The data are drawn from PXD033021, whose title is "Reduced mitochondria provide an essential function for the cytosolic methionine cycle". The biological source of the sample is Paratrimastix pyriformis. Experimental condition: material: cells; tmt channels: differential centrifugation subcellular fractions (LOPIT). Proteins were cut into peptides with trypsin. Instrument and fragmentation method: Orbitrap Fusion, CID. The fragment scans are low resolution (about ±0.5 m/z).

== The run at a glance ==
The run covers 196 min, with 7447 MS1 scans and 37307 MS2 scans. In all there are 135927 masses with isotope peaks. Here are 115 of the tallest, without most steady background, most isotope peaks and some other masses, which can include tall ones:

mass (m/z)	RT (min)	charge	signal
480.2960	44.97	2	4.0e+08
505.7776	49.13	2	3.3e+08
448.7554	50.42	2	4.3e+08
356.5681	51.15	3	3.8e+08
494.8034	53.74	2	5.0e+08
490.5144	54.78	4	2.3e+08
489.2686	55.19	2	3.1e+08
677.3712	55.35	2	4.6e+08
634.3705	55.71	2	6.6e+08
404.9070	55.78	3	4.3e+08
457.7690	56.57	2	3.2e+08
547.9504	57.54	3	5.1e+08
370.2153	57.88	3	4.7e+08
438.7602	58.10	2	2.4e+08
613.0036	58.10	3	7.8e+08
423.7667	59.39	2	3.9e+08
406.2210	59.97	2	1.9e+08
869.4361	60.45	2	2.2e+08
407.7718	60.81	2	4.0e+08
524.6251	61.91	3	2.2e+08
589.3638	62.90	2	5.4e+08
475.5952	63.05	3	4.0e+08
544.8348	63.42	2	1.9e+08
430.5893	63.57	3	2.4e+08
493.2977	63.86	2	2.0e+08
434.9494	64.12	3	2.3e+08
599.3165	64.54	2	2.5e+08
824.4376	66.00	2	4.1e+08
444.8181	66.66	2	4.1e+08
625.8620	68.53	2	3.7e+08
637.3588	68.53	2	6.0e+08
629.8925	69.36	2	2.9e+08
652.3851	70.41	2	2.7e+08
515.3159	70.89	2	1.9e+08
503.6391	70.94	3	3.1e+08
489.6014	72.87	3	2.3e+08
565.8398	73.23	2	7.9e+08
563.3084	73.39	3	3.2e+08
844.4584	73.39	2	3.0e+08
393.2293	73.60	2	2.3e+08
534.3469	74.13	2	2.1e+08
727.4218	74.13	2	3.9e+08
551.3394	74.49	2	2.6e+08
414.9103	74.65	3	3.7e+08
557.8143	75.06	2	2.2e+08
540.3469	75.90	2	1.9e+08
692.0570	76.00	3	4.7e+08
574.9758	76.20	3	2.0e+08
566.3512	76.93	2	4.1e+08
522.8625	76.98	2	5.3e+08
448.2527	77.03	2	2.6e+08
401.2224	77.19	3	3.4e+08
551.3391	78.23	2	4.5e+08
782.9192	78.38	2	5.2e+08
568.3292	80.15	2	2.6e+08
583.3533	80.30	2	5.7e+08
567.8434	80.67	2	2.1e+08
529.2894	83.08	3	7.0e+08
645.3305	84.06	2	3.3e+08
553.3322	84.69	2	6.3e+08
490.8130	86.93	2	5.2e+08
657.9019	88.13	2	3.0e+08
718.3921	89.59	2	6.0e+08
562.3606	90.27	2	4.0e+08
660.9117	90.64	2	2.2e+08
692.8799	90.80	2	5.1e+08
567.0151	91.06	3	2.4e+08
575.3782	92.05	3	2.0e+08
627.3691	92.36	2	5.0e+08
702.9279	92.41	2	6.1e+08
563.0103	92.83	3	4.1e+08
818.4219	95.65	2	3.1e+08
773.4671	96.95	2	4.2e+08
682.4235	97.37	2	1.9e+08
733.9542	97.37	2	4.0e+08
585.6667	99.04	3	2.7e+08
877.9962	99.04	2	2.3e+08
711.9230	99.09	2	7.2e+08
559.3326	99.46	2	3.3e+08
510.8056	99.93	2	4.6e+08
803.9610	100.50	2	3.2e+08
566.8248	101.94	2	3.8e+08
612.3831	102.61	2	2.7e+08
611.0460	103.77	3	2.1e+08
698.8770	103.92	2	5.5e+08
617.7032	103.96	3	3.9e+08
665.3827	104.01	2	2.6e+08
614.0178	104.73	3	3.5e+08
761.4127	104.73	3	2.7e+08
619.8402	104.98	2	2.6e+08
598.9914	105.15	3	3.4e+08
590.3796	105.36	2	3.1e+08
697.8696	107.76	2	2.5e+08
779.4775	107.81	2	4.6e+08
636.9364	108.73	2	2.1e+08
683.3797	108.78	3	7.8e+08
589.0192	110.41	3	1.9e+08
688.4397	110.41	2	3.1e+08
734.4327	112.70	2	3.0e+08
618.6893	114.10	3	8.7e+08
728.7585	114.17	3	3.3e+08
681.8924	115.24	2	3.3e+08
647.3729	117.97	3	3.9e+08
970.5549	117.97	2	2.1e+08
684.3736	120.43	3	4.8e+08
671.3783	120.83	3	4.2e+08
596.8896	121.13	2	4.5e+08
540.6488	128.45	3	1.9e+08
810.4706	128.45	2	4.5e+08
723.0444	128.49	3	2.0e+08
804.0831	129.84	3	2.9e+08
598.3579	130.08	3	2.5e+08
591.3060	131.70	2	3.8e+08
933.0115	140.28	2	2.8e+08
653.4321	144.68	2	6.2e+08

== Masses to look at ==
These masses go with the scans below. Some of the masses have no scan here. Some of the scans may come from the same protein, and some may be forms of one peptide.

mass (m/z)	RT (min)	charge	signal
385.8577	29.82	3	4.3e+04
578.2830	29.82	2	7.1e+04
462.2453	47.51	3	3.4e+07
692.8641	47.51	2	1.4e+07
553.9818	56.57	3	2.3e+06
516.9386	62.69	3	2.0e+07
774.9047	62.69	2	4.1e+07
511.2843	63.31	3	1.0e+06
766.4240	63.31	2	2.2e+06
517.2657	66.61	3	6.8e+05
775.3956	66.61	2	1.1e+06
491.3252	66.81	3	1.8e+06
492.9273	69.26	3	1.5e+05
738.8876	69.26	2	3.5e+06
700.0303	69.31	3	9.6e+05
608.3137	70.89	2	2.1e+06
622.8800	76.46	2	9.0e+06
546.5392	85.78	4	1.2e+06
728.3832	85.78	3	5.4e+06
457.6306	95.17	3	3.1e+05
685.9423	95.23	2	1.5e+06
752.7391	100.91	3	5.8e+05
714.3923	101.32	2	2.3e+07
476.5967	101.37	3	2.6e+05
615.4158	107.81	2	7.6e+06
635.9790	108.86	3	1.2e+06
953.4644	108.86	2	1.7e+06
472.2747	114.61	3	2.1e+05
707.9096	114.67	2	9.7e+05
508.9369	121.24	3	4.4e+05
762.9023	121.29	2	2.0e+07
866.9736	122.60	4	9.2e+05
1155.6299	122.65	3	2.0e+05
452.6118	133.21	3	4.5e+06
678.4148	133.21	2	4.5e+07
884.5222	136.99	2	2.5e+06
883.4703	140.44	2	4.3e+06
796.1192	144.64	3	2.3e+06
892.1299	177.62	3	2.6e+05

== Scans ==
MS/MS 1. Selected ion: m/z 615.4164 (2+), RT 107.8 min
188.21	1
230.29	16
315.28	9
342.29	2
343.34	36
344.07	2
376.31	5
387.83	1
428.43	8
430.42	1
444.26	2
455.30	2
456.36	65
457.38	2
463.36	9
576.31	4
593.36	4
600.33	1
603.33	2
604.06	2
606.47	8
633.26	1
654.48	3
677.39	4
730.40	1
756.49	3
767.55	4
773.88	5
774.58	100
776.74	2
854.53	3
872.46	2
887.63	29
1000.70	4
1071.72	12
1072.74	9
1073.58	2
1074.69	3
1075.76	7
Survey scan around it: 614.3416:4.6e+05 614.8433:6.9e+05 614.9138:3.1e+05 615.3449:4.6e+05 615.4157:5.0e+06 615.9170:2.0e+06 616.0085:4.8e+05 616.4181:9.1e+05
Best match: [+229.1629]-LLPTLSK[+229.1629] - high
From: Dolichyl-phosphate beta-glucosyltransferase (PAPYR_7761, A0ABQ8UEY8)
Marked peaks:
376.31: y1
463.36: y2
576.31: y3
677.39: y4
774.58: y5
887.63: y6
343.34: b1
456.36: b2
654.48: b4
767.55: b5
854.53: b6
756.49: y5-H2O
315.28: a1
428.43: a2
606.47: precursor-H2O++
457.38: b2 M+1

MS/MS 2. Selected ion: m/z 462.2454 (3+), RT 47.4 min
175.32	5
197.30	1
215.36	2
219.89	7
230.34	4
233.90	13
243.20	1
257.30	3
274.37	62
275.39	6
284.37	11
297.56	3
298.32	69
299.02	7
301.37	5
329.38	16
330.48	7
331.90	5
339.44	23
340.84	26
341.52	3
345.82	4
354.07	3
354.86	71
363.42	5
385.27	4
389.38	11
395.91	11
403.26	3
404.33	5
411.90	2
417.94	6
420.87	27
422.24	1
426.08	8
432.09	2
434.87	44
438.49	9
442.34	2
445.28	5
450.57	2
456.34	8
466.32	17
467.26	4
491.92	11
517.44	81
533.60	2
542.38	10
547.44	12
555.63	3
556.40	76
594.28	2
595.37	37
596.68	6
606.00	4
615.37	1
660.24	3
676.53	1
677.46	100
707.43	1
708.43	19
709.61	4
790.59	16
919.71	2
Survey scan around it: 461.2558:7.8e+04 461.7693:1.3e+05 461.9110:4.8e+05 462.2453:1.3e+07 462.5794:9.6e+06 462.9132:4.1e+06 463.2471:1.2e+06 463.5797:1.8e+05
Best match: [+229.1629]-VHELC[+57.0215]GGEVR - high
From: proline--tRNA ligase (PAPYR_8004, A0ABQ8UBN1)
Marked peaks:
175.32: y1
274.37: y2
403.26: y3
517.44: y5
677.46: y6
339.44: y6++
790.59: y7
395.91: y7++
919.71: y8
329.38: b1
466.32: b2
233.90: b2++
595.37: b3
298.32: b3++
708.43: b4
354.86: b4++
434.87: b5++
491.92: b7++
556.40: b8++
606.00: b9++
257.30: y2-NH3
385.27: y3-H2O
426.08: b5-H2O++
547.44: b8-H2O++
301.37: a1
438.49: a2
467.26: b2 M+1
709.61: b4 M+1

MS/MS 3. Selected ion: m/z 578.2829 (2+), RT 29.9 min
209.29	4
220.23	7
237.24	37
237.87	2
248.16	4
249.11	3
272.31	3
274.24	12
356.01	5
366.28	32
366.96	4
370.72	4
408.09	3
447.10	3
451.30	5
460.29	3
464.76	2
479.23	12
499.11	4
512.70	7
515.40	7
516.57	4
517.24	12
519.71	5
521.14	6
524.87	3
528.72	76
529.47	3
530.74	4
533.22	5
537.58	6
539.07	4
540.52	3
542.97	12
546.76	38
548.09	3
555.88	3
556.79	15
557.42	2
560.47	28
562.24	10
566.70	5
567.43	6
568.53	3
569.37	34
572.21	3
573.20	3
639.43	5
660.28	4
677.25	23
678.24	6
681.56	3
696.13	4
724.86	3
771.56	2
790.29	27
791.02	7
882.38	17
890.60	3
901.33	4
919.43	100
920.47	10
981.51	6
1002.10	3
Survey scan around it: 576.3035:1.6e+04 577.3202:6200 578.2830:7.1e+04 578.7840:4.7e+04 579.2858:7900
Against scan 2, this peptide measures about 229.16 Da lighter. Shared peaks include that scan's y2, y5, y6, y7 and y8. Moved by the same mass: scan 2's b2 to 237.24, b3 to 366.28, b4 to 479.23.
Best match: VHELC[+57.0215]GGEVR - high
From: proline--tRNA ligase (PAPYR_8004, A0ABQ8UBN1)
Marked peaks:
274.24: y2
460.29: y4
517.24: y5
677.25: y6
790.29: y7
919.43: y8
528.72: y9++
237.24: b2
366.28: b3
479.23: b4
639.43: b5
882.38: b8
981.51: b9
660.28: y6-NH3
901.33: y8-H2O
209.29: a2
569.37: precursor-H2O++
920.47: y8 M+1

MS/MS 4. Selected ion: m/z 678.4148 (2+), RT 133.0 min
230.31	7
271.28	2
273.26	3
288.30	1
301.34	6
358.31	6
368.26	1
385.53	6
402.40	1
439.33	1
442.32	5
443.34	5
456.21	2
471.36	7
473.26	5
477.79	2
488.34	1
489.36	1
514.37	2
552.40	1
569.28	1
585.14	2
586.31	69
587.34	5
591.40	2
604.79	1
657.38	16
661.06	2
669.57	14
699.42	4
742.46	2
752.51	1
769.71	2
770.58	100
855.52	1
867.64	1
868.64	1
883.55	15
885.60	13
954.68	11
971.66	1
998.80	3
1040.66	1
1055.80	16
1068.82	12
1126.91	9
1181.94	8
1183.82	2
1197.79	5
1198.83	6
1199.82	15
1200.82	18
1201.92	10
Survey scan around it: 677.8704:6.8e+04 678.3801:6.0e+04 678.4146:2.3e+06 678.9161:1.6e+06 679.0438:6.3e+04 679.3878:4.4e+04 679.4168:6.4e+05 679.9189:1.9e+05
Best match: [+229.1629]-AGLDALLANIR - high
From: proline--tRNA ligase (PAPYR_8004, A0ABQ8UBN1)
Marked peaks:
473.26: y4
699.42: y6
770.58: y7
885.60: y8
998.80: y9
1055.80: y10
301.34: b1
358.31: b2
471.36: b3
657.38: b5
883.55: b7
954.68: b8
1068.82: b9
1181.94: b10
273.26: a1
742.46: a6
586.31: y5 or b4
669.57: precursor-H2O++

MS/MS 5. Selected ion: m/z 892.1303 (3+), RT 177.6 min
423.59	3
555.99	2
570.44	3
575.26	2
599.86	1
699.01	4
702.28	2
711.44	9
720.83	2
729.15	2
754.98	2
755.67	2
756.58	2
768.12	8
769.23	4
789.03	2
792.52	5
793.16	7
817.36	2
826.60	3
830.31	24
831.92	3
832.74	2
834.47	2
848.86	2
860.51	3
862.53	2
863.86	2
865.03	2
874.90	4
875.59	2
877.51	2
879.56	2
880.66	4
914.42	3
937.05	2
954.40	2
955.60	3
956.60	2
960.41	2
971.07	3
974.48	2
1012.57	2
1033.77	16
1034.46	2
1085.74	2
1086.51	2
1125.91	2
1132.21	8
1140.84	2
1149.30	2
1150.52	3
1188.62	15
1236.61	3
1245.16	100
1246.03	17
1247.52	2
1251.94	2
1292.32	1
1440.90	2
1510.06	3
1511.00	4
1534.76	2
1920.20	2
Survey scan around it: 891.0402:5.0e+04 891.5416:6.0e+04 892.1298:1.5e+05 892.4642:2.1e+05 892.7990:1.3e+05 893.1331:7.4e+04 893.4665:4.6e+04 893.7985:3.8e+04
Best match: [+229.1629]-FAEQEWESQGIQGAQFPVLIPA - fairly high
From: proline--tRNA ligase (PAPYR_8004, A0ABQ8UBN1)
Marked peaks:
955.60: y9
834.47: b5
1236.61: b8
711.44: b10++
1534.76: b11
768.12: b11++
831.92: b12++
860.51: b13++
1033.77: b16++
956.60: y9 M+1

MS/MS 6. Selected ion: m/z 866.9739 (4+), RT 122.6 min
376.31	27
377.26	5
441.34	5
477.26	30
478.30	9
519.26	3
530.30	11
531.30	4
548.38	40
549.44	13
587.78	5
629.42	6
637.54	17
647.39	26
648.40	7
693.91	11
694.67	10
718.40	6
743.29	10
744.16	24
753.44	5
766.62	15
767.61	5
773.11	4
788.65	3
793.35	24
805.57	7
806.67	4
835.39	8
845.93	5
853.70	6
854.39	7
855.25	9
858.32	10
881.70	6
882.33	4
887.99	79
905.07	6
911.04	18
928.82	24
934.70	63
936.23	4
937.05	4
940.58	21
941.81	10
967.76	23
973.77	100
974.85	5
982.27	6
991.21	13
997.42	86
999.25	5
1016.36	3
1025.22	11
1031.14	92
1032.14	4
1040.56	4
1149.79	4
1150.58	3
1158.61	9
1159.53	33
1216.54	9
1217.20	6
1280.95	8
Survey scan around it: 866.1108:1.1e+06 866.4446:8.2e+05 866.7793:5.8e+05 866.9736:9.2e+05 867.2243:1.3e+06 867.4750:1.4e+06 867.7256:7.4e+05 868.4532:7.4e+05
Best match: [+229.1629]-STTPGWSVEVLVVDDGSK[+229.1629]DQTSAVATK[+229.1629] - fairly high
From: Dolichyl-phosphate beta-glucosyltransferase (PAPYR_7761, A0ABQ8UEY8)
Marked peaks:
376.31: y1
477.26: y2
548.38: y3
647.39: y4
718.40: y5
805.57: y6
519.26: b3
637.54: b10++
793.35: b13++
1158.61: b18++
1216.54: b19++
530.30: y3-H2O
629.42: y4-H2O
1031.14: y16-H2O++
693.91: y16+++ or b11++
377.26: y1 M+1
478.30: y2 M+1
549.44: y3 M+1
648.40: y4 M+1
806.67: y6 M+1

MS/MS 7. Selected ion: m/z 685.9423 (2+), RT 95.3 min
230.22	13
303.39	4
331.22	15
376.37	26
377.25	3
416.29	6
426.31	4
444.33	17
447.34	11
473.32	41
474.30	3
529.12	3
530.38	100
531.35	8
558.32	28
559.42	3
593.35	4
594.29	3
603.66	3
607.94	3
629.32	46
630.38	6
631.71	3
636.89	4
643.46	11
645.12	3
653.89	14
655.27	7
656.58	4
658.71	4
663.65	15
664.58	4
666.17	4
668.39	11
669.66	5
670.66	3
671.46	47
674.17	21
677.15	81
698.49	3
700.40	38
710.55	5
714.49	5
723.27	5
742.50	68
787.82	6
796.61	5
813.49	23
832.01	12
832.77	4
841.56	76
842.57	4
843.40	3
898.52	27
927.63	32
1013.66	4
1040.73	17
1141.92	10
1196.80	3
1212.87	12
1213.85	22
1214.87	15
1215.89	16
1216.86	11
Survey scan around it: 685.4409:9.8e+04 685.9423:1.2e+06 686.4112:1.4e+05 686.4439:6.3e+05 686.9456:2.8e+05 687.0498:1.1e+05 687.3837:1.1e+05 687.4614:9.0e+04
Best match: [+229.1629]-TINLAVGPK[+229.1629] - high
From: Branchpoint-bridging protein (PAPYR_5685, A0ABQ8UJA9)
Marked peaks:
376.37: y1
473.32: y2
629.32: y4
700.40: y5
813.49: y6
927.63: y7
1040.73: y8
331.22: b1
444.33: b2
558.32: b3
671.46: b4
742.50: b5
841.56: b6
898.52: b7
796.61: y6-NH3
426.31: b2-H2O
303.39: a1
416.29: a2
643.46: a4
714.49: a5
530.38: y3 or a3
677.15: precursor-H2O++
377.25: y1 M+1
474.30: y2 M+1
559.42: b3 M+1
630.38: y4 M+1
842.57: b6 M+1

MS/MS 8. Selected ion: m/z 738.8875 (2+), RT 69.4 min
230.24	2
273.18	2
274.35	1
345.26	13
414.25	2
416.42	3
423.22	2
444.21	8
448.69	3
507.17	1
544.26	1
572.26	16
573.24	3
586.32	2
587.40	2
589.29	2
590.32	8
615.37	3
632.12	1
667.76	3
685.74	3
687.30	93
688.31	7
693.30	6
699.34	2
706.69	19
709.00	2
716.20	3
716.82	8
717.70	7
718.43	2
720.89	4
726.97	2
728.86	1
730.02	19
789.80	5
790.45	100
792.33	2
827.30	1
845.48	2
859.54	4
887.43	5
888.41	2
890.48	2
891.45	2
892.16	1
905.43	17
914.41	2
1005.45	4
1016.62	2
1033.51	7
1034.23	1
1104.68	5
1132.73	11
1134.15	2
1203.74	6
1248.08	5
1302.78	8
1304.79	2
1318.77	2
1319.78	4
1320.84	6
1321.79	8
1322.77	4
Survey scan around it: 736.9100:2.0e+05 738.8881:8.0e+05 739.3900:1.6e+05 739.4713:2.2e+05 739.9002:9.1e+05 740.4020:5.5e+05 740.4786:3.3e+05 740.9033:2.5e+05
Best match: [+229.1629]-DVQN[+0.9840]GTC[+57.0215]VVVR - high
From: proline--tRNA ligase (PAPYR_8004, A0ABQ8UBN1)
Marked peaks:
790.45: y7
905.43: y8
1033.51: y9
1132.73: y10
345.26: b1
444.21: b2
572.26: b3
687.30: b4
845.48: b6
1005.45: b7
1104.68: b8
1203.74: b9
1302.78: b10
615.37: y5-NH3
887.43: y8-H2O
1016.62: y9-NH3
416.42: a2
730.02: precursor-H2O++
573.24: b3 M+1
688.31: b4 M+1

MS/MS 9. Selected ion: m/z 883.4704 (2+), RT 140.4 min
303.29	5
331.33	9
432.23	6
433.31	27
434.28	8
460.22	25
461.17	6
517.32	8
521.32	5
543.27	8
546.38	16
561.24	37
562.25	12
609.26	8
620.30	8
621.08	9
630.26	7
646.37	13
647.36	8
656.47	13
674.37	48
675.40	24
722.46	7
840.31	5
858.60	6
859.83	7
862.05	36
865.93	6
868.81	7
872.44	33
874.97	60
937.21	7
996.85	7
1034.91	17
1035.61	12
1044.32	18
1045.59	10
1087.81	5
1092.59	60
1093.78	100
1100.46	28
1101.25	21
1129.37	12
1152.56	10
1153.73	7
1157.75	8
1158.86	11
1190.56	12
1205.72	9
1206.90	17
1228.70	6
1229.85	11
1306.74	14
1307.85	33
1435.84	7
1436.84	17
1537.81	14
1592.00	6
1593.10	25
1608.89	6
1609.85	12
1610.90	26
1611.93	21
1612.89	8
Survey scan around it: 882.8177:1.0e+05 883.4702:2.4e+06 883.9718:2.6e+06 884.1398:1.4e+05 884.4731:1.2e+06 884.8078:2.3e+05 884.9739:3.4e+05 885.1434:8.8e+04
Best match: [+229.1629]-TETLPSWLASFER - high
From: peptidylprolyl isomerase (PAPYR_7939, A0ABQ8UD62)
Marked peaks:
609.26: y5
722.46: y6
1092.59: y9
1205.72: y10
1306.74: y11
1435.84: y12
331.33: b1
460.22: b2
561.24: b3
674.37: b4
858.60: b6
1044.32: b7
1157.75: b8
1228.70: b9
1592.00: b12
433.31: y3-H2O
521.32: y4-NH3
543.27: b3-H2O
656.47: b4-H2O
840.31: b6-H2O
303.29: a1
432.23: a2
646.37: a4
434.28: y3-H2O M+1
461.17: b2 M+1
562.25: b3 M+1
675.40: b4 M+1

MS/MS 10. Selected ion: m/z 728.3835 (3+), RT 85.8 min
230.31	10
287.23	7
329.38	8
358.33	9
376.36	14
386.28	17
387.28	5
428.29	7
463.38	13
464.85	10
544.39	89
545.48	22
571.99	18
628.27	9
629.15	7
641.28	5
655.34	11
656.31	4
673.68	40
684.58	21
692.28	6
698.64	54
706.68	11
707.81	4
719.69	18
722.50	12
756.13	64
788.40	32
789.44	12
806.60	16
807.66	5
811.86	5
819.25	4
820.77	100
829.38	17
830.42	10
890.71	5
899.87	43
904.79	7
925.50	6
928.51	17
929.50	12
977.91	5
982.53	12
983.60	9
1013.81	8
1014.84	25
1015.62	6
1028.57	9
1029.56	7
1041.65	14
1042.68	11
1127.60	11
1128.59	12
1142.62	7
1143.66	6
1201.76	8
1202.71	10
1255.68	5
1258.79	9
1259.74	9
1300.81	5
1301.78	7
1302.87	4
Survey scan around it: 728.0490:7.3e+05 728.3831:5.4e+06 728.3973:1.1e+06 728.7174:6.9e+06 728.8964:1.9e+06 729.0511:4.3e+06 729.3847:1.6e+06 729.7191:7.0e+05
Best match: [+229.1629]-GVPSAGMVLC[+57.0215]GHDEPAK[+229.1629] - high
From: Aminoacyl tRNA synthase complex-interacting multifunctional protein 1 (PAPYR_3929, A0ABQ8UN33)
Marked peaks:
376.36: y1
544.39: y3
788.40: y5
925.50: y6
463.38: y6++
982.53: y7
1142.62: y8
571.99: y8++
1255.68: y9
628.27: y9++
899.87: y15++
287.23: b1
386.28: b2
641.28: b5
829.38: b7
928.51: b8
464.85: b8++
1041.65: b9
1201.76: b10
1258.79: b11
698.64: b12++
756.13: b13++
820.77: b14++
655.34: y4-H2O
358.33: a2 or y1-H2O
722.50: precursor-H2O+++
387.28: b2 M+1
545.48: y3 M+1
656.31: y4-H2O M+1
789.44: y5 M+1
830.42: b7 M+1
929.50: b8 M+1
983.60: y7 M+1
1042.68: b9 M+1
1143.66: y8 M+1
1259.74: b11 M+1

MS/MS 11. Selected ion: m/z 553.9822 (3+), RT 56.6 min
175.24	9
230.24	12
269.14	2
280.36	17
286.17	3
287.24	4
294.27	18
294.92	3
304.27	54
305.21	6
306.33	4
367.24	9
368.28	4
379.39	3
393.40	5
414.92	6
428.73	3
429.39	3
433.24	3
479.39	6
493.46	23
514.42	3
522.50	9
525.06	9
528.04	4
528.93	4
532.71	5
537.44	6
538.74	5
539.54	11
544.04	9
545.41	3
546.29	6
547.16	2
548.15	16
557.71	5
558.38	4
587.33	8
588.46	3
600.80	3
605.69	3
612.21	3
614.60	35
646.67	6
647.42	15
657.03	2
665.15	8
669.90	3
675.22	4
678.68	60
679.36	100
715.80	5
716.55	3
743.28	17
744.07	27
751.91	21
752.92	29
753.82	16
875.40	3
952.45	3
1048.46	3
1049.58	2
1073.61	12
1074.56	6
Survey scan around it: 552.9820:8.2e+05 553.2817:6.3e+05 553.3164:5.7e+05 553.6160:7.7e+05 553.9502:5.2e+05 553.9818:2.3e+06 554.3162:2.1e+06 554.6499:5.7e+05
Best match: [+229.1629]-K[+229.1629]PTAEEIEER - high
From: proline--tRNA ligase (PAPYR_8004, A0ABQ8UBN1)
Marked peaks:
175.24: y1
304.27: y2
433.24: y3
546.29: y4
875.40: y7
1073.61: y9
537.44: y9++
587.33: b1
294.27: b1++
493.46: b5++
614.60: b7++
679.36: b8++
743.28: b9++
286.17: y2-H2O
287.24: y2-NH3
548.15: precursor-H2O+++
547.16: y4 M+1
588.46: b1 M+1
1074.56: y9 M+1

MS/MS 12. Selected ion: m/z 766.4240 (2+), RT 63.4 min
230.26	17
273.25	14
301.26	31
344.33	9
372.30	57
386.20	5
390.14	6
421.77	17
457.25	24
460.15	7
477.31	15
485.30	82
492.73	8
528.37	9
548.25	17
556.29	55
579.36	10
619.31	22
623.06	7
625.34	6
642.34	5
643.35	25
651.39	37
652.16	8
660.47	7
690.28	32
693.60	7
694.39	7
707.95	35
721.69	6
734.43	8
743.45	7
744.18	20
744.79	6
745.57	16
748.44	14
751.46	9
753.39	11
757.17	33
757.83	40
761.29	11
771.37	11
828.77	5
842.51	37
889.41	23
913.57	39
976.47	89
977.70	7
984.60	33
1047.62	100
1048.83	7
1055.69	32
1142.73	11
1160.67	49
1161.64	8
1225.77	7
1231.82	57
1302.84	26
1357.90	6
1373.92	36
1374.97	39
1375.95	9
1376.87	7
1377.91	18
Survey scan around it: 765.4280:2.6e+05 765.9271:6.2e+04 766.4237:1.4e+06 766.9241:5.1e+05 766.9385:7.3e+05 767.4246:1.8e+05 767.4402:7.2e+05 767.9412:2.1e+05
Best match: [+229.1629]-AALASQAAAASTGGR - high
From: Uncharacterized protein (PAPYR_2286, A0ABQ8UV54)
Marked peaks:
390.14: y4
477.31: y5
548.25: y6
619.31: y7
690.28: y8
761.29: y9
889.41: y10
976.47: y11
1047.62: y12
1160.67: y13
1231.82: y14
301.26: b1
372.30: b2
485.30: b3
556.29: b4
643.35: b5
771.37: b6
842.51: b7
913.57: b8
984.60: b9
1055.69: b10
1142.73: b11
1357.90: b14
460.15: y5-NH3
625.34: b5-H2O
753.39: b6-H2O
1225.77: b12-H2O
273.25: a1
344.33: a2
457.25: a3
528.37: a4
757.83: precursor-H2O++
1161.64: y13 M+1

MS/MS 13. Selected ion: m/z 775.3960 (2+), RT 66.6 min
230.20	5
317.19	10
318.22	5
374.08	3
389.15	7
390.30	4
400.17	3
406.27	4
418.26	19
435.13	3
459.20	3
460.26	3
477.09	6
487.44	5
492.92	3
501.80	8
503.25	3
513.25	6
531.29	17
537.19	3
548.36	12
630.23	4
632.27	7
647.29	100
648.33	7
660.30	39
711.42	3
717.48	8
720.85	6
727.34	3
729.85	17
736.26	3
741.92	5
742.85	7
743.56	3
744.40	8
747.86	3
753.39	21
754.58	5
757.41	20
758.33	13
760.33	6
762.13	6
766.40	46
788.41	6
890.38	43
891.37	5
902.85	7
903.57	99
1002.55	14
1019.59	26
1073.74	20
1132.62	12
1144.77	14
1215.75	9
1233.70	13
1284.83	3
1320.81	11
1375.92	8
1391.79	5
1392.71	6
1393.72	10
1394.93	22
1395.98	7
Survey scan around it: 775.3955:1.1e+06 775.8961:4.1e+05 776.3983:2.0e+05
Best match: [+229.1629]-STIQ[+0.9840]GADVAAAC[+57.0215]R - high
From: proline--tRNA ligase (PAPYR_8004, A0ABQ8UBN1)
Marked peaks:
406.27: y3
548.36: y5
647.29: y6
890.38: y9
1019.59: y10
1132.62: y11
1233.70: y12
317.19: b1
418.26: b2
660.30: b4
717.48: b5
788.41: b6
903.57: b7
1002.55: b8
1073.74: b9
1144.77: b10
1215.75: b11
1375.92: b12
389.15: y3-NH3
459.20: y4-H2O
460.26: y4-NH3
744.40: y7-H2O
531.29: b3 or y5-NH3
766.40: precursor-H2O++
648.33: y6 M+1
891.37: y9 M+1

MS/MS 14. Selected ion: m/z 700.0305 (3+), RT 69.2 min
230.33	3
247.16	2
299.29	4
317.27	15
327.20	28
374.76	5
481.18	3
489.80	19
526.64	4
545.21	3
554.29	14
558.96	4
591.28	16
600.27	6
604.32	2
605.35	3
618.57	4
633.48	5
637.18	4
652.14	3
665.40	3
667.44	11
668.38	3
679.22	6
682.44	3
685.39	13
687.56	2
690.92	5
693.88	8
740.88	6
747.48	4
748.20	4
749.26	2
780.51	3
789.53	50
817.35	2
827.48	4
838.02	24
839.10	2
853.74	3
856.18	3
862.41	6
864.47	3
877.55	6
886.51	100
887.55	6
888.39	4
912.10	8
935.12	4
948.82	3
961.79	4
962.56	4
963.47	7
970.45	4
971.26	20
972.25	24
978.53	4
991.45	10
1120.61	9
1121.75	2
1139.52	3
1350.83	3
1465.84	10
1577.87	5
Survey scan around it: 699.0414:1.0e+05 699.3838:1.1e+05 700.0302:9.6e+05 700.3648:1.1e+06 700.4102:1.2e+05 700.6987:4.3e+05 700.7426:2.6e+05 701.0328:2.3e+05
Best match: [+42.0106]-AGRPPPPFEETEDK[+229.1629]TR - high
From: RRM domain-containing protein (PAPYR_3030, A0ABQ8UNL8)
Marked peaks:
633.48: y3
317.27: y3++
374.76: y4++
877.55: y5
978.53: y6
489.80: y6++
554.29: y7++
740.88: y10++
1577.87: y11
789.53: y11++
838.02: y12++
886.51: y13++
591.28: y13+++
327.20: b3
618.57: b6
862.41: b8
991.45: b9
1120.61: b10
1350.83: b12
1465.84: b13
912.10: b14++
962.56: b15++
600.27: b6-H2O
299.29: a3
1121.75: b10 M+1

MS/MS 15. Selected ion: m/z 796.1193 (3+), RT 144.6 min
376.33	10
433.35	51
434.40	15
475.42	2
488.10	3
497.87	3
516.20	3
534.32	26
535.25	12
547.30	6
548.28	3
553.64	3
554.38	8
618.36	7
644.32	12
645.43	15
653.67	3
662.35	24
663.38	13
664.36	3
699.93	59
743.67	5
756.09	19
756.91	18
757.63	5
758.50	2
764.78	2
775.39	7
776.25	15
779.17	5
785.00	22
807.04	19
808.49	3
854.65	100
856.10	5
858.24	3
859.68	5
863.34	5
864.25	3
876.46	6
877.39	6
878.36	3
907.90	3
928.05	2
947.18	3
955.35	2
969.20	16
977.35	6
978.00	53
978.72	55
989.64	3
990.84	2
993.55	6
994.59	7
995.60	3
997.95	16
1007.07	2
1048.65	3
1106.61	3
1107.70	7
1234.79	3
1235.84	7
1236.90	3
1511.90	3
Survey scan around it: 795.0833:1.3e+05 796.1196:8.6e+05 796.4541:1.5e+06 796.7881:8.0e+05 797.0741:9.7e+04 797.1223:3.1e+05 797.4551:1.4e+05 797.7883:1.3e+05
Best match: [+229.1629]-VFAPYGEIQYITLQTGK[+229.1629] - high
From: RRM domain-containing protein (PAPYR_3030, A0ABQ8UNL8)
Marked peaks:
376.33: y1
433.35: y2
534.32: y3
662.35: y4
775.39: y5
876.46: y6
989.64: y7
547.30: b3
644.32: b4
993.55: b7
1106.61: b8
1234.79: b9
756.09: b11++
978.00: b15++
516.20: y3-H2O
645.43: y4-NH3
434.40: y2 M+1
535.25: y3 M+1
663.38: y4 M+1
990.84: y7 M+1

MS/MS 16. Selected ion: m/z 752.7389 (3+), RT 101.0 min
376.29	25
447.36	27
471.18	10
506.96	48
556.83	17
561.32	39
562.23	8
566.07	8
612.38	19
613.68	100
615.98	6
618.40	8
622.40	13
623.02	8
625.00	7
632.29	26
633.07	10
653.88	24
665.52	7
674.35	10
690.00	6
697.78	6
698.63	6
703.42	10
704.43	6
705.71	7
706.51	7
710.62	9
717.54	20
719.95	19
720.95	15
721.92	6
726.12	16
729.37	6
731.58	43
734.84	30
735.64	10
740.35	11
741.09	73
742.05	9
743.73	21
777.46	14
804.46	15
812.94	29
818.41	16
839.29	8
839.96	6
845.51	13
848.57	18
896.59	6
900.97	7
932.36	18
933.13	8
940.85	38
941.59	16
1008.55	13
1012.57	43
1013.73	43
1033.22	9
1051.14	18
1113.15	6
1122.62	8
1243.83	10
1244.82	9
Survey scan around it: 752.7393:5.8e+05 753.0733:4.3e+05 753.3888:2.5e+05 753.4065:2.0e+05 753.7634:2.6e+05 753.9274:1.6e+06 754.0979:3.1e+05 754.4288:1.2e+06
Best match: [+229.1629]-GIAFVQYNTTNDAANAK[+229.1629] - high
From: RRM domain-containing protein (PAPYR_3030, A0ABQ8UNL8)
Marked peaks:
376.29: y1
447.36: y2
561.32: y3
632.29: y4
703.42: y5
818.41: y6
932.36: y7
625.00: y10++
706.51: y11++
471.18: b3
618.40: b4
717.54: b5
845.51: b6
1008.55: b7
1122.62: b8
612.38: b9++
719.95: b11++
777.46: b12++
812.94: b13++
848.57: b14++
940.85: b16++
615.98: y10-H2O++
653.88: b10-H2O++
896.59: b15-H2O++
562.23: y3 M+1

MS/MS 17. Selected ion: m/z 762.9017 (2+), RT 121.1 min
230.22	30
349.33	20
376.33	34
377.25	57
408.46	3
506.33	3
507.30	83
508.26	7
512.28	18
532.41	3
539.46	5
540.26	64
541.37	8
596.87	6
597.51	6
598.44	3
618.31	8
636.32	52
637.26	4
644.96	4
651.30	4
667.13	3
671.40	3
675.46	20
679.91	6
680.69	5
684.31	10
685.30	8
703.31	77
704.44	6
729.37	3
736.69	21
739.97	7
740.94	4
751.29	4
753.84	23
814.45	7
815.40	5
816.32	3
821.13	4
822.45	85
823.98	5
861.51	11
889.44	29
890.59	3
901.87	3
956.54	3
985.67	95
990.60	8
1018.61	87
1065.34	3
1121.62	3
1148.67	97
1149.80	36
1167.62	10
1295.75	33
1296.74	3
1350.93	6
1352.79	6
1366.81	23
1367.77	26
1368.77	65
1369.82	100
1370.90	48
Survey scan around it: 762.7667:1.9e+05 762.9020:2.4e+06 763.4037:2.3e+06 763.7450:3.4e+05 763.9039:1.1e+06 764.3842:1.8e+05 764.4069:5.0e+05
Best match: [+229.1629]-FYYWEMK[+229.1629] - high
From: proline--tRNA ligase (PAPYR_8004, A0ABQ8UBN1)
Marked peaks:
376.33: y1
507.30: y2
636.32: y3
822.45: y4
985.67: y5
1148.67: y6
377.25: b1
540.26: b2
703.31: b3
889.44: b4
1018.61: b5
618.31: y3-H2O
349.33: a1
512.28: a2
675.46: a3
861.51: a4
990.60: a5
1121.62: a6
753.84: precursor-H2O++
508.26: y2 M+1
541.37: b2 M+1
637.26: y3 M+1
704.44: b3 M+1
890.59: b4 M+1
1149.80: y6 M+1

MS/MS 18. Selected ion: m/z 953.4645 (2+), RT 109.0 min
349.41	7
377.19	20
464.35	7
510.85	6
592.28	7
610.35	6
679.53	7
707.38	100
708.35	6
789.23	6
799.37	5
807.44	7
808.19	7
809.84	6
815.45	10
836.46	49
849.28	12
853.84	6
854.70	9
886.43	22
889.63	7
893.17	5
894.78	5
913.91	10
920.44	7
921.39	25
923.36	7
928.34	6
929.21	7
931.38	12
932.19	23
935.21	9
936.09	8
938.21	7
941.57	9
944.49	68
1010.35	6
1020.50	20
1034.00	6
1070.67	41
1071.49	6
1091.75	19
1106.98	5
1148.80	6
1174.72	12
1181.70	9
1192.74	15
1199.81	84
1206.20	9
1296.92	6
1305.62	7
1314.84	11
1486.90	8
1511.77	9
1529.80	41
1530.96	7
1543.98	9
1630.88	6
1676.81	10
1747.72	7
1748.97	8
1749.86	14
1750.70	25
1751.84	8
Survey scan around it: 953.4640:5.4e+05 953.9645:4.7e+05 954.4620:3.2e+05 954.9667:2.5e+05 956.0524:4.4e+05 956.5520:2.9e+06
Best match: [+229.1629]-FSQDELAATMYGSTR - high
From: RRM domain-containing protein (PAPYR_3030, A0ABQ8UNL8)
Marked peaks:
815.45: y7
886.43: y8
1070.67: y10
1199.81: y11
1314.84: y12
1529.80: y14
377.19: b1
464.35: b2
592.28: b3
707.38: b4
836.46: b5
1020.50: b7
1091.75: b8
1192.74: b9
1486.90: b11
1543.98: b12
1630.88: b13
1181.70: y11-H2O
1511.77: y14-H2O
931.38: b6-H2O
1174.72: b9-H2O
1305.62: b10-H2O
349.41: a1
679.53: a4
921.39: a6
944.49: precursor-H2O++
708.35: b4 M+1
1071.49: y10 M+1
1530.96: y14 M+1

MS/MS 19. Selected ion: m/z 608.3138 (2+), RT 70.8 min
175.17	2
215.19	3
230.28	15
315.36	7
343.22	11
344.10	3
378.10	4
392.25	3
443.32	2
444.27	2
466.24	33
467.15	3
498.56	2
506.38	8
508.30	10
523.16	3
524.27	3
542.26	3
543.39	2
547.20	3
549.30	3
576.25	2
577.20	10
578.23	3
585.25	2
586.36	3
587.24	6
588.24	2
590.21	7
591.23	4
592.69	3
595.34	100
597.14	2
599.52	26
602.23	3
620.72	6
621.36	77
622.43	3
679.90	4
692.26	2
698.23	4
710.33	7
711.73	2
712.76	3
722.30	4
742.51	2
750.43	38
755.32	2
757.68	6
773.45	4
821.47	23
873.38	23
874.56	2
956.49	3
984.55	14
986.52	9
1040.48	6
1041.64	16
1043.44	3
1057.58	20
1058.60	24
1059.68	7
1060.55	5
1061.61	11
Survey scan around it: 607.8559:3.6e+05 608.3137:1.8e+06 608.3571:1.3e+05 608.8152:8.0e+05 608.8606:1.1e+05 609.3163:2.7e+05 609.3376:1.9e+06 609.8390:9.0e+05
Best match: [+229.1629]-LYDEAYGR - high
From: Uncharacterized protein (PAPYR_2286, A0ABQ8UV54)
Marked peaks:
175.17: y1
466.24: y4
595.34: y5
710.33: y6
873.38: y7
343.22: b1
506.38: b2
621.36: b3
750.43: b4
821.47: b5
984.55: b6
1041.64: b7
215.19: y2-NH3
692.26: y6-H2O
315.36: a1
956.49: a6
599.52: precursor-H2O++
467.15: y4 M+1
622.43: b3 M+1
874.56: y7 M+1

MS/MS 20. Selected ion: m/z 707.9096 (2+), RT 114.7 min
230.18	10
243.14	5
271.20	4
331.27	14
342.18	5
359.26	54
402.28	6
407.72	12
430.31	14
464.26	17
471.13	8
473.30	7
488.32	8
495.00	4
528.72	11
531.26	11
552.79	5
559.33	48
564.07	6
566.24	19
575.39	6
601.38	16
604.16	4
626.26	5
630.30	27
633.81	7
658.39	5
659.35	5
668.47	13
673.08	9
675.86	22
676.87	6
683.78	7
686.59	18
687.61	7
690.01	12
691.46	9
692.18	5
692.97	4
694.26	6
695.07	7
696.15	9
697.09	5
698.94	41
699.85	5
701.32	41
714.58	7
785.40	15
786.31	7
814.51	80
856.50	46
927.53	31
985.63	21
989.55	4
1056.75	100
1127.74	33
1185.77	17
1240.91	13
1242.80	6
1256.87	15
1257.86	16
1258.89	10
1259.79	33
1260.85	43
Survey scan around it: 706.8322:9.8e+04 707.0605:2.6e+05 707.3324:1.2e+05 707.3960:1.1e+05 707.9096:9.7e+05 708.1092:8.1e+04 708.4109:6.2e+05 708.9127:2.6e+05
Best match: [+229.1629]-EAEAAIIEALR - high
From: Uncharacterized protein (PAPYR_10202, A0ABQ8U890)
Marked peaks:
488.32: y4
601.38: y5
714.58: y6
785.40: y7
856.50: y8
985.63: y9
1056.75: y10
528.72: y10++
430.31: b2
559.33: b3
630.30: b4
701.32: b5
814.51: b6
927.53: b7
1127.74: b9
1240.91: b10
271.20: y2-NH3
342.18: y3-NH3
331.27: a1
402.28: a2
531.26: a3
359.26: y3 or b1
698.94: precursor-H2O++
786.31: y7 M+1

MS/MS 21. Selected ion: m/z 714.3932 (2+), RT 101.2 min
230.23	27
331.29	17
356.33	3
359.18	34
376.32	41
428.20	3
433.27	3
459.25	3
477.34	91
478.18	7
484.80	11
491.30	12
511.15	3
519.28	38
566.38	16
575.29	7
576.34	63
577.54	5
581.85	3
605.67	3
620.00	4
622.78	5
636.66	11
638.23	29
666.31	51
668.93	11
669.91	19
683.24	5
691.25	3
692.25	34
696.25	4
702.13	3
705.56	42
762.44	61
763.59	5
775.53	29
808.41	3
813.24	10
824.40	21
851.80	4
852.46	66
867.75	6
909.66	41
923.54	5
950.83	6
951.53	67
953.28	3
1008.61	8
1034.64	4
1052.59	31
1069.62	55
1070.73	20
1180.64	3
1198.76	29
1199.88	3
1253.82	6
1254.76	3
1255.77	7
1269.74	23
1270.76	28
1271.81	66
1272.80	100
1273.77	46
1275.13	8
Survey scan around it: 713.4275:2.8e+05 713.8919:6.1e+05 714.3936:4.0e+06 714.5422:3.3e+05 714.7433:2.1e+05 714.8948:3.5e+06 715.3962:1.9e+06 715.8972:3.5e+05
Best match: [+229.1629]-EC[+57.0215]FWVTK[+229.1629] - high
From: proline--tRNA ligase (PAPYR_8004, A0ABQ8UBN1)
Marked peaks:
376.32: y1
477.34: y2
576.34: y3
762.44: y4
909.66: y5
1069.62: y6
359.18: b1
519.28: b2
666.31: b3
852.46: b4
951.53: b5
1052.59: b6
1034.64: b6-H2O
331.29: a1
491.30: a2
638.23: a3
824.40: a4
923.54: a5
705.56: precursor-H2O++
478.18: y2 M+1
577.54: y3 M+1
763.59: y4 M+1
1070.73: y6 M+1

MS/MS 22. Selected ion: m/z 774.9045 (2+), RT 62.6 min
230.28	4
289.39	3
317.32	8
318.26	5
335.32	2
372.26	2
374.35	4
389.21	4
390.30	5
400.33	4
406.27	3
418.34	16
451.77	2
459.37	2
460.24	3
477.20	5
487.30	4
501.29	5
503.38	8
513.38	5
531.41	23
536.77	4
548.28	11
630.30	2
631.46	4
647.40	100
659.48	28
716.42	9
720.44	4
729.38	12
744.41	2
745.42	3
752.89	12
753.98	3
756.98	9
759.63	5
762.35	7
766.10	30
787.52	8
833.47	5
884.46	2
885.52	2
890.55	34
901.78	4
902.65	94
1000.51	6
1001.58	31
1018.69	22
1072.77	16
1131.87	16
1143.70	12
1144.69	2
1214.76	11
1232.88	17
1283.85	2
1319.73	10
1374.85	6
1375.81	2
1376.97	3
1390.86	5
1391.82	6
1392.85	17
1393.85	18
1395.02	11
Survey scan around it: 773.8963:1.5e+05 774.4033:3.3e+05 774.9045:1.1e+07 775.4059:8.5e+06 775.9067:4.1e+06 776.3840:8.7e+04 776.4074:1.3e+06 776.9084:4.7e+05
Relative to scan 13, this peptide measures about 0.98 Da lighter. Shared peaks include scan 13's b1, b2, y3, y5, y6 and y9.
Best match: [+229.1629]-STIQGADVAAAC[+57.0215]R - high
From: proline--tRNA ligase (PAPYR_8004, A0ABQ8UBN1)
Marked peaks:
335.32: y2
406.27: y3
477.20: y4
548.28: y5
647.40: y6
762.35: y7
833.47: y8
890.55: y9
1018.69: y10
1131.87: y11
1232.88: y12
317.32: b1
418.34: b2
531.41: b3
659.48: b4
716.42: b5
787.52: b6
902.65: b7
1001.58: b8
1072.77: b9
1143.70: b10
1214.76: b11
1374.85: b12
389.21: y3-NH3
459.37: y4-H2O
460.24: y4-NH3
630.30: y6-NH3
744.41: y7-H2O
745.42: y7-NH3
1000.51: y10-H2O
400.33: b2-H2O
513.38: b3-H2O
884.46: b7-H2O
885.52: b7-NH3
289.39: a1
390.30: a2
503.38: a3
631.46: a4
759.63: a6
766.10: precursor-H2O++
1144.69: b10 M+1
1375.81: b12 M+1

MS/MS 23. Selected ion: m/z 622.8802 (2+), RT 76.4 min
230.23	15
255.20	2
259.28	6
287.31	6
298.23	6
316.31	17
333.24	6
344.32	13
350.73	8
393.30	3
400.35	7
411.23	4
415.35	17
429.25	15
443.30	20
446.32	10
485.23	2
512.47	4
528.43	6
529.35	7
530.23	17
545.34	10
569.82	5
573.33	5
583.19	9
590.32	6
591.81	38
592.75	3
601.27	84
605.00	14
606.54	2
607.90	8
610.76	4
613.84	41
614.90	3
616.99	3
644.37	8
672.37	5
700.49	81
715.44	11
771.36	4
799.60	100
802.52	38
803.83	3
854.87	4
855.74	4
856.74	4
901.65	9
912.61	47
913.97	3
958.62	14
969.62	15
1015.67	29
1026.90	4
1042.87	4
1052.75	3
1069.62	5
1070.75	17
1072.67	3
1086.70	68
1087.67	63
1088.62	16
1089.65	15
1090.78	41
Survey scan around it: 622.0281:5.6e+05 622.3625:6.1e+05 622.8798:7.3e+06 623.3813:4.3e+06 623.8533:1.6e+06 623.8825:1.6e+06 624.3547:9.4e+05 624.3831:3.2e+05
Best match: [+229.1629]-GGVSAVVIGTR - high
From: Dolichyl-phosphate beta-glucosyltransferase (PAPYR_7761, A0ABQ8UEY8)
Marked peaks:
333.24: y3
446.32: y4
545.34: y5
644.37: y6
715.44: y7
802.52: y8
901.65: y9
958.62: y10
287.31: b1
344.32: b2
443.30: b3
530.23: b4
601.27: b5
700.49: b6
799.60: b7
912.61: b8
969.62: b9
1070.75: b10
429.25: y4-NH3
528.43: y5-NH3
512.47: b4-H2O
1052.75: b10-H2O
316.31: a2
415.35: a3
613.84: precursor-H2O++

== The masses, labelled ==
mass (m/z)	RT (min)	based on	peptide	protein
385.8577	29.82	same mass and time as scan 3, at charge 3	VHELC[+57.0215]GGEVR	proline--tRNA ligase (A0ABQ8UBN1)
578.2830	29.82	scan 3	VHELC[+57.0215]GGEVR	proline--tRNA ligase (A0ABQ8UBN1)
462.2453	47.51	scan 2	[+229.1629]-VHELC[+57.0215]GGEVR	proline--tRNA ligase (A0ABQ8UBN1)
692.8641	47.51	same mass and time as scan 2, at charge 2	[+229.1629]-VHELC[+57.0215]GGEVR	proline--tRNA ligase (A0ABQ8UBN1)
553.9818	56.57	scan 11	[+229.1629]-K[+229.1629]PTAEEIEER	proline--tRNA ligase (A0ABQ8UBN1)
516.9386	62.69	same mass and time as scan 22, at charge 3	[+229.1629]-STIQGADVAAAC[+57.0215]R	proline--tRNA ligase (A0ABQ8UBN1)
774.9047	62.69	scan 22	[+229.1629]-STIQGADVAAAC[+57.0215]R	proline--tRNA ligase (A0ABQ8UBN1)
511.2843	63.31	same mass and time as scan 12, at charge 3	[+229.1629]-AALASQAAAASTGGR	Uncharacterized protein (A0ABQ8UV54)
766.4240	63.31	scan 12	[+229.1629]-AALASQAAAASTGGR	Uncharacterized protein (A0ABQ8UV54)
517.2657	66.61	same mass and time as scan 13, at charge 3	[+229.1629]-STIQ[+0.9840]GADVAAAC[+57.0215]R	proline--tRNA ligase (A0ABQ8UBN1)
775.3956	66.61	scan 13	[+229.1629]-STIQ[+0.9840]GADVAAAC[+57.0215]R	proline--tRNA ligase (A0ABQ8UBN1)
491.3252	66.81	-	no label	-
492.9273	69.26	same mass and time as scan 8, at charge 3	[+229.1629]-DVQN[+0.9840]GTC[+57.0215]VVVR	proline--tRNA ligase (A0ABQ8UBN1)
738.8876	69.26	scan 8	[+229.1629]-DVQN[+0.9840]GTC[+57.0215]VVVR	proline--tRNA ligase (A0ABQ8UBN1)
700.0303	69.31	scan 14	[+42.0106]-AGRPPPPFEETEDK[+229.1629]TR	RRM domain-containing protein (A0ABQ8UNL8)
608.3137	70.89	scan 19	[+229.1629]-LYDEAYGR	Uncharacterized protein (A0ABQ8UV54)
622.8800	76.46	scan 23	[+229.1629]-GGVSAVVIGTR	Dolichyl-phosphate beta-glucosyltransferase (A0ABQ8UEY8)
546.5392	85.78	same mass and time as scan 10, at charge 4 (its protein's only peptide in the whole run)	[+229.1629]-GVPSAGMVLC[+57.0215]GHDEPAK[+229.1629]	Aminoacyl tRNA synthase complex-interacting multifunctional protein 1 (A0ABQ8UN33) (rests on one peptide)
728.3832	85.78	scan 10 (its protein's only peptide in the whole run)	[+229.1629]-GVPSAGMVLC[+57.0215]GHDEPAK[+229.1629]	Aminoacyl tRNA synthase complex-interacting multifunctional protein 1 (A0ABQ8UN33) (rests on one peptide)
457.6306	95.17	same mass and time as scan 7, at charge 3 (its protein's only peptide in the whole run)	[+229.1629]-TINLAVGPK[+229.1629]	Branchpoint-bridging protein (A0ABQ8UJA9) (rests on one peptide)
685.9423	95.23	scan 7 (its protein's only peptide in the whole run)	[+229.1629]-TINLAVGPK[+229.1629]	Branchpoint-bridging protein (A0ABQ8UJA9) (rests on one peptide)
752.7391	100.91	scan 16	[+229.1629]-GIAFVQYNTTNDAANAK[+229.1629]	RRM domain-containing protein (A0ABQ8UNL8)
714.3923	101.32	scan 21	[+229.1629]-EC[+57.0215]FWVTK[+229.1629]	proline--tRNA ligase (A0ABQ8UBN1)
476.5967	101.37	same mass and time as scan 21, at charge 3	[+229.1629]-EC[+57.0215]FWVTK[+229.1629]	proline--tRNA ligase (A0ABQ8UBN1)
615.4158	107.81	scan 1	[+229.1629]-LLPTLSK[+229.1629]	Dolichyl-phosphate beta-glucosyltransferase (A0ABQ8UEY8)
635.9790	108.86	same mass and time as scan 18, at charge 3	[+229.1629]-FSQDELAATMYGSTR	RRM domain-containing protein (A0ABQ8UNL8)
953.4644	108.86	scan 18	[+229.1629]-FSQDELAATMYGSTR	RRM domain-containing protein (A0ABQ8UNL8)
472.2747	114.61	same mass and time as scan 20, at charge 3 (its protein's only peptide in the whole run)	[+229.1629]-EAEAAIIEALR	Uncharacterized protein (A0ABQ8U890) (rests on one peptide)
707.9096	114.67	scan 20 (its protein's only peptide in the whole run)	[+229.1629]-EAEAAIIEALR	Uncharacterized protein (A0ABQ8U890) (rests on one peptide)
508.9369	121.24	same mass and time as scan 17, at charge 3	[+229.1629]-FYYWEMK[+229.1629]	proline--tRNA ligase (A0ABQ8UBN1)
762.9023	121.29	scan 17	[+229.1629]-FYYWEMK[+229.1629]	proline--tRNA ligase (A0ABQ8UBN1)
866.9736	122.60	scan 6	[+229.1629]-STTPGWSVEVLVVDDGSK[+229.1629]DQTSAVATK[+229.1629]	Dolichyl-phosphate beta-glucosyltransferase (A0ABQ8UEY8)
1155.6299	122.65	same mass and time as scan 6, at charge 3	[+229.1629]-STTPGWSVEVLVVDDGSK[+229.1629]DQTSAVATK[+229.1629]	Dolichyl-phosphate beta-glucosyltransferase (A0ABQ8UEY8)
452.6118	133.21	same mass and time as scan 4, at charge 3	[+229.1629]-AGLDALLANIR	proline--tRNA ligase (A0ABQ8UBN1)
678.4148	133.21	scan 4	[+229.1629]-AGLDALLANIR	proline--tRNA ligase (A0ABQ8UBN1)
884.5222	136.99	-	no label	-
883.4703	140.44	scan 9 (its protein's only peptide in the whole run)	[+229.1629]-TETLPSWLASFER	peptidylprolyl isomerase (A0ABQ8UD62) (rests on one peptide)
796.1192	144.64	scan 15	[+229.1629]-VFAPYGEIQYITLQTGK[+229.1629]	RRM domain-containing protein (A0ABQ8UNL8)
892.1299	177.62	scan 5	[+229.1629]-FAEQEWESQGIQGAQFPVLIPA	proline--tRNA ligase (A0ABQ8UBN1)

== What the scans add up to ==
- Scans 1, 6 and 23: 3 peptides of Dolichyl-phosphate beta-glucosyltransferase (PAPYR_7761, A0ABQ8UEY8). These scans cover residues 480-486, 496-522 and 586-596 of its 745 residues.
- Scans 2, 3, 4, 5, 8, 11, 13, 17, 21 and 22: 8 peptides of proline--tRNA ligase (PAPYR_8004, A0ABQ8UBN1). These scans cover residues 26-35, 137-158, 174-180, 422-428, 440-450, 457-480 and 529-538 of its 570 residues.
- Scans 12 and 19: 2 peptides of Uncharacterized protein (PAPYR_2286, A0ABQ8UV54). These scans cover residues 128-142 and 234-241 of its 382 residues.
- Scans 14, 15, 16 and 18: 4 peptides of RRM domain-containing protein (PAPYR_3030, A0ABQ8UNL8). These scans cover residues 2-17, 57-73, 384-398 and 426-442 of its 1155 residues.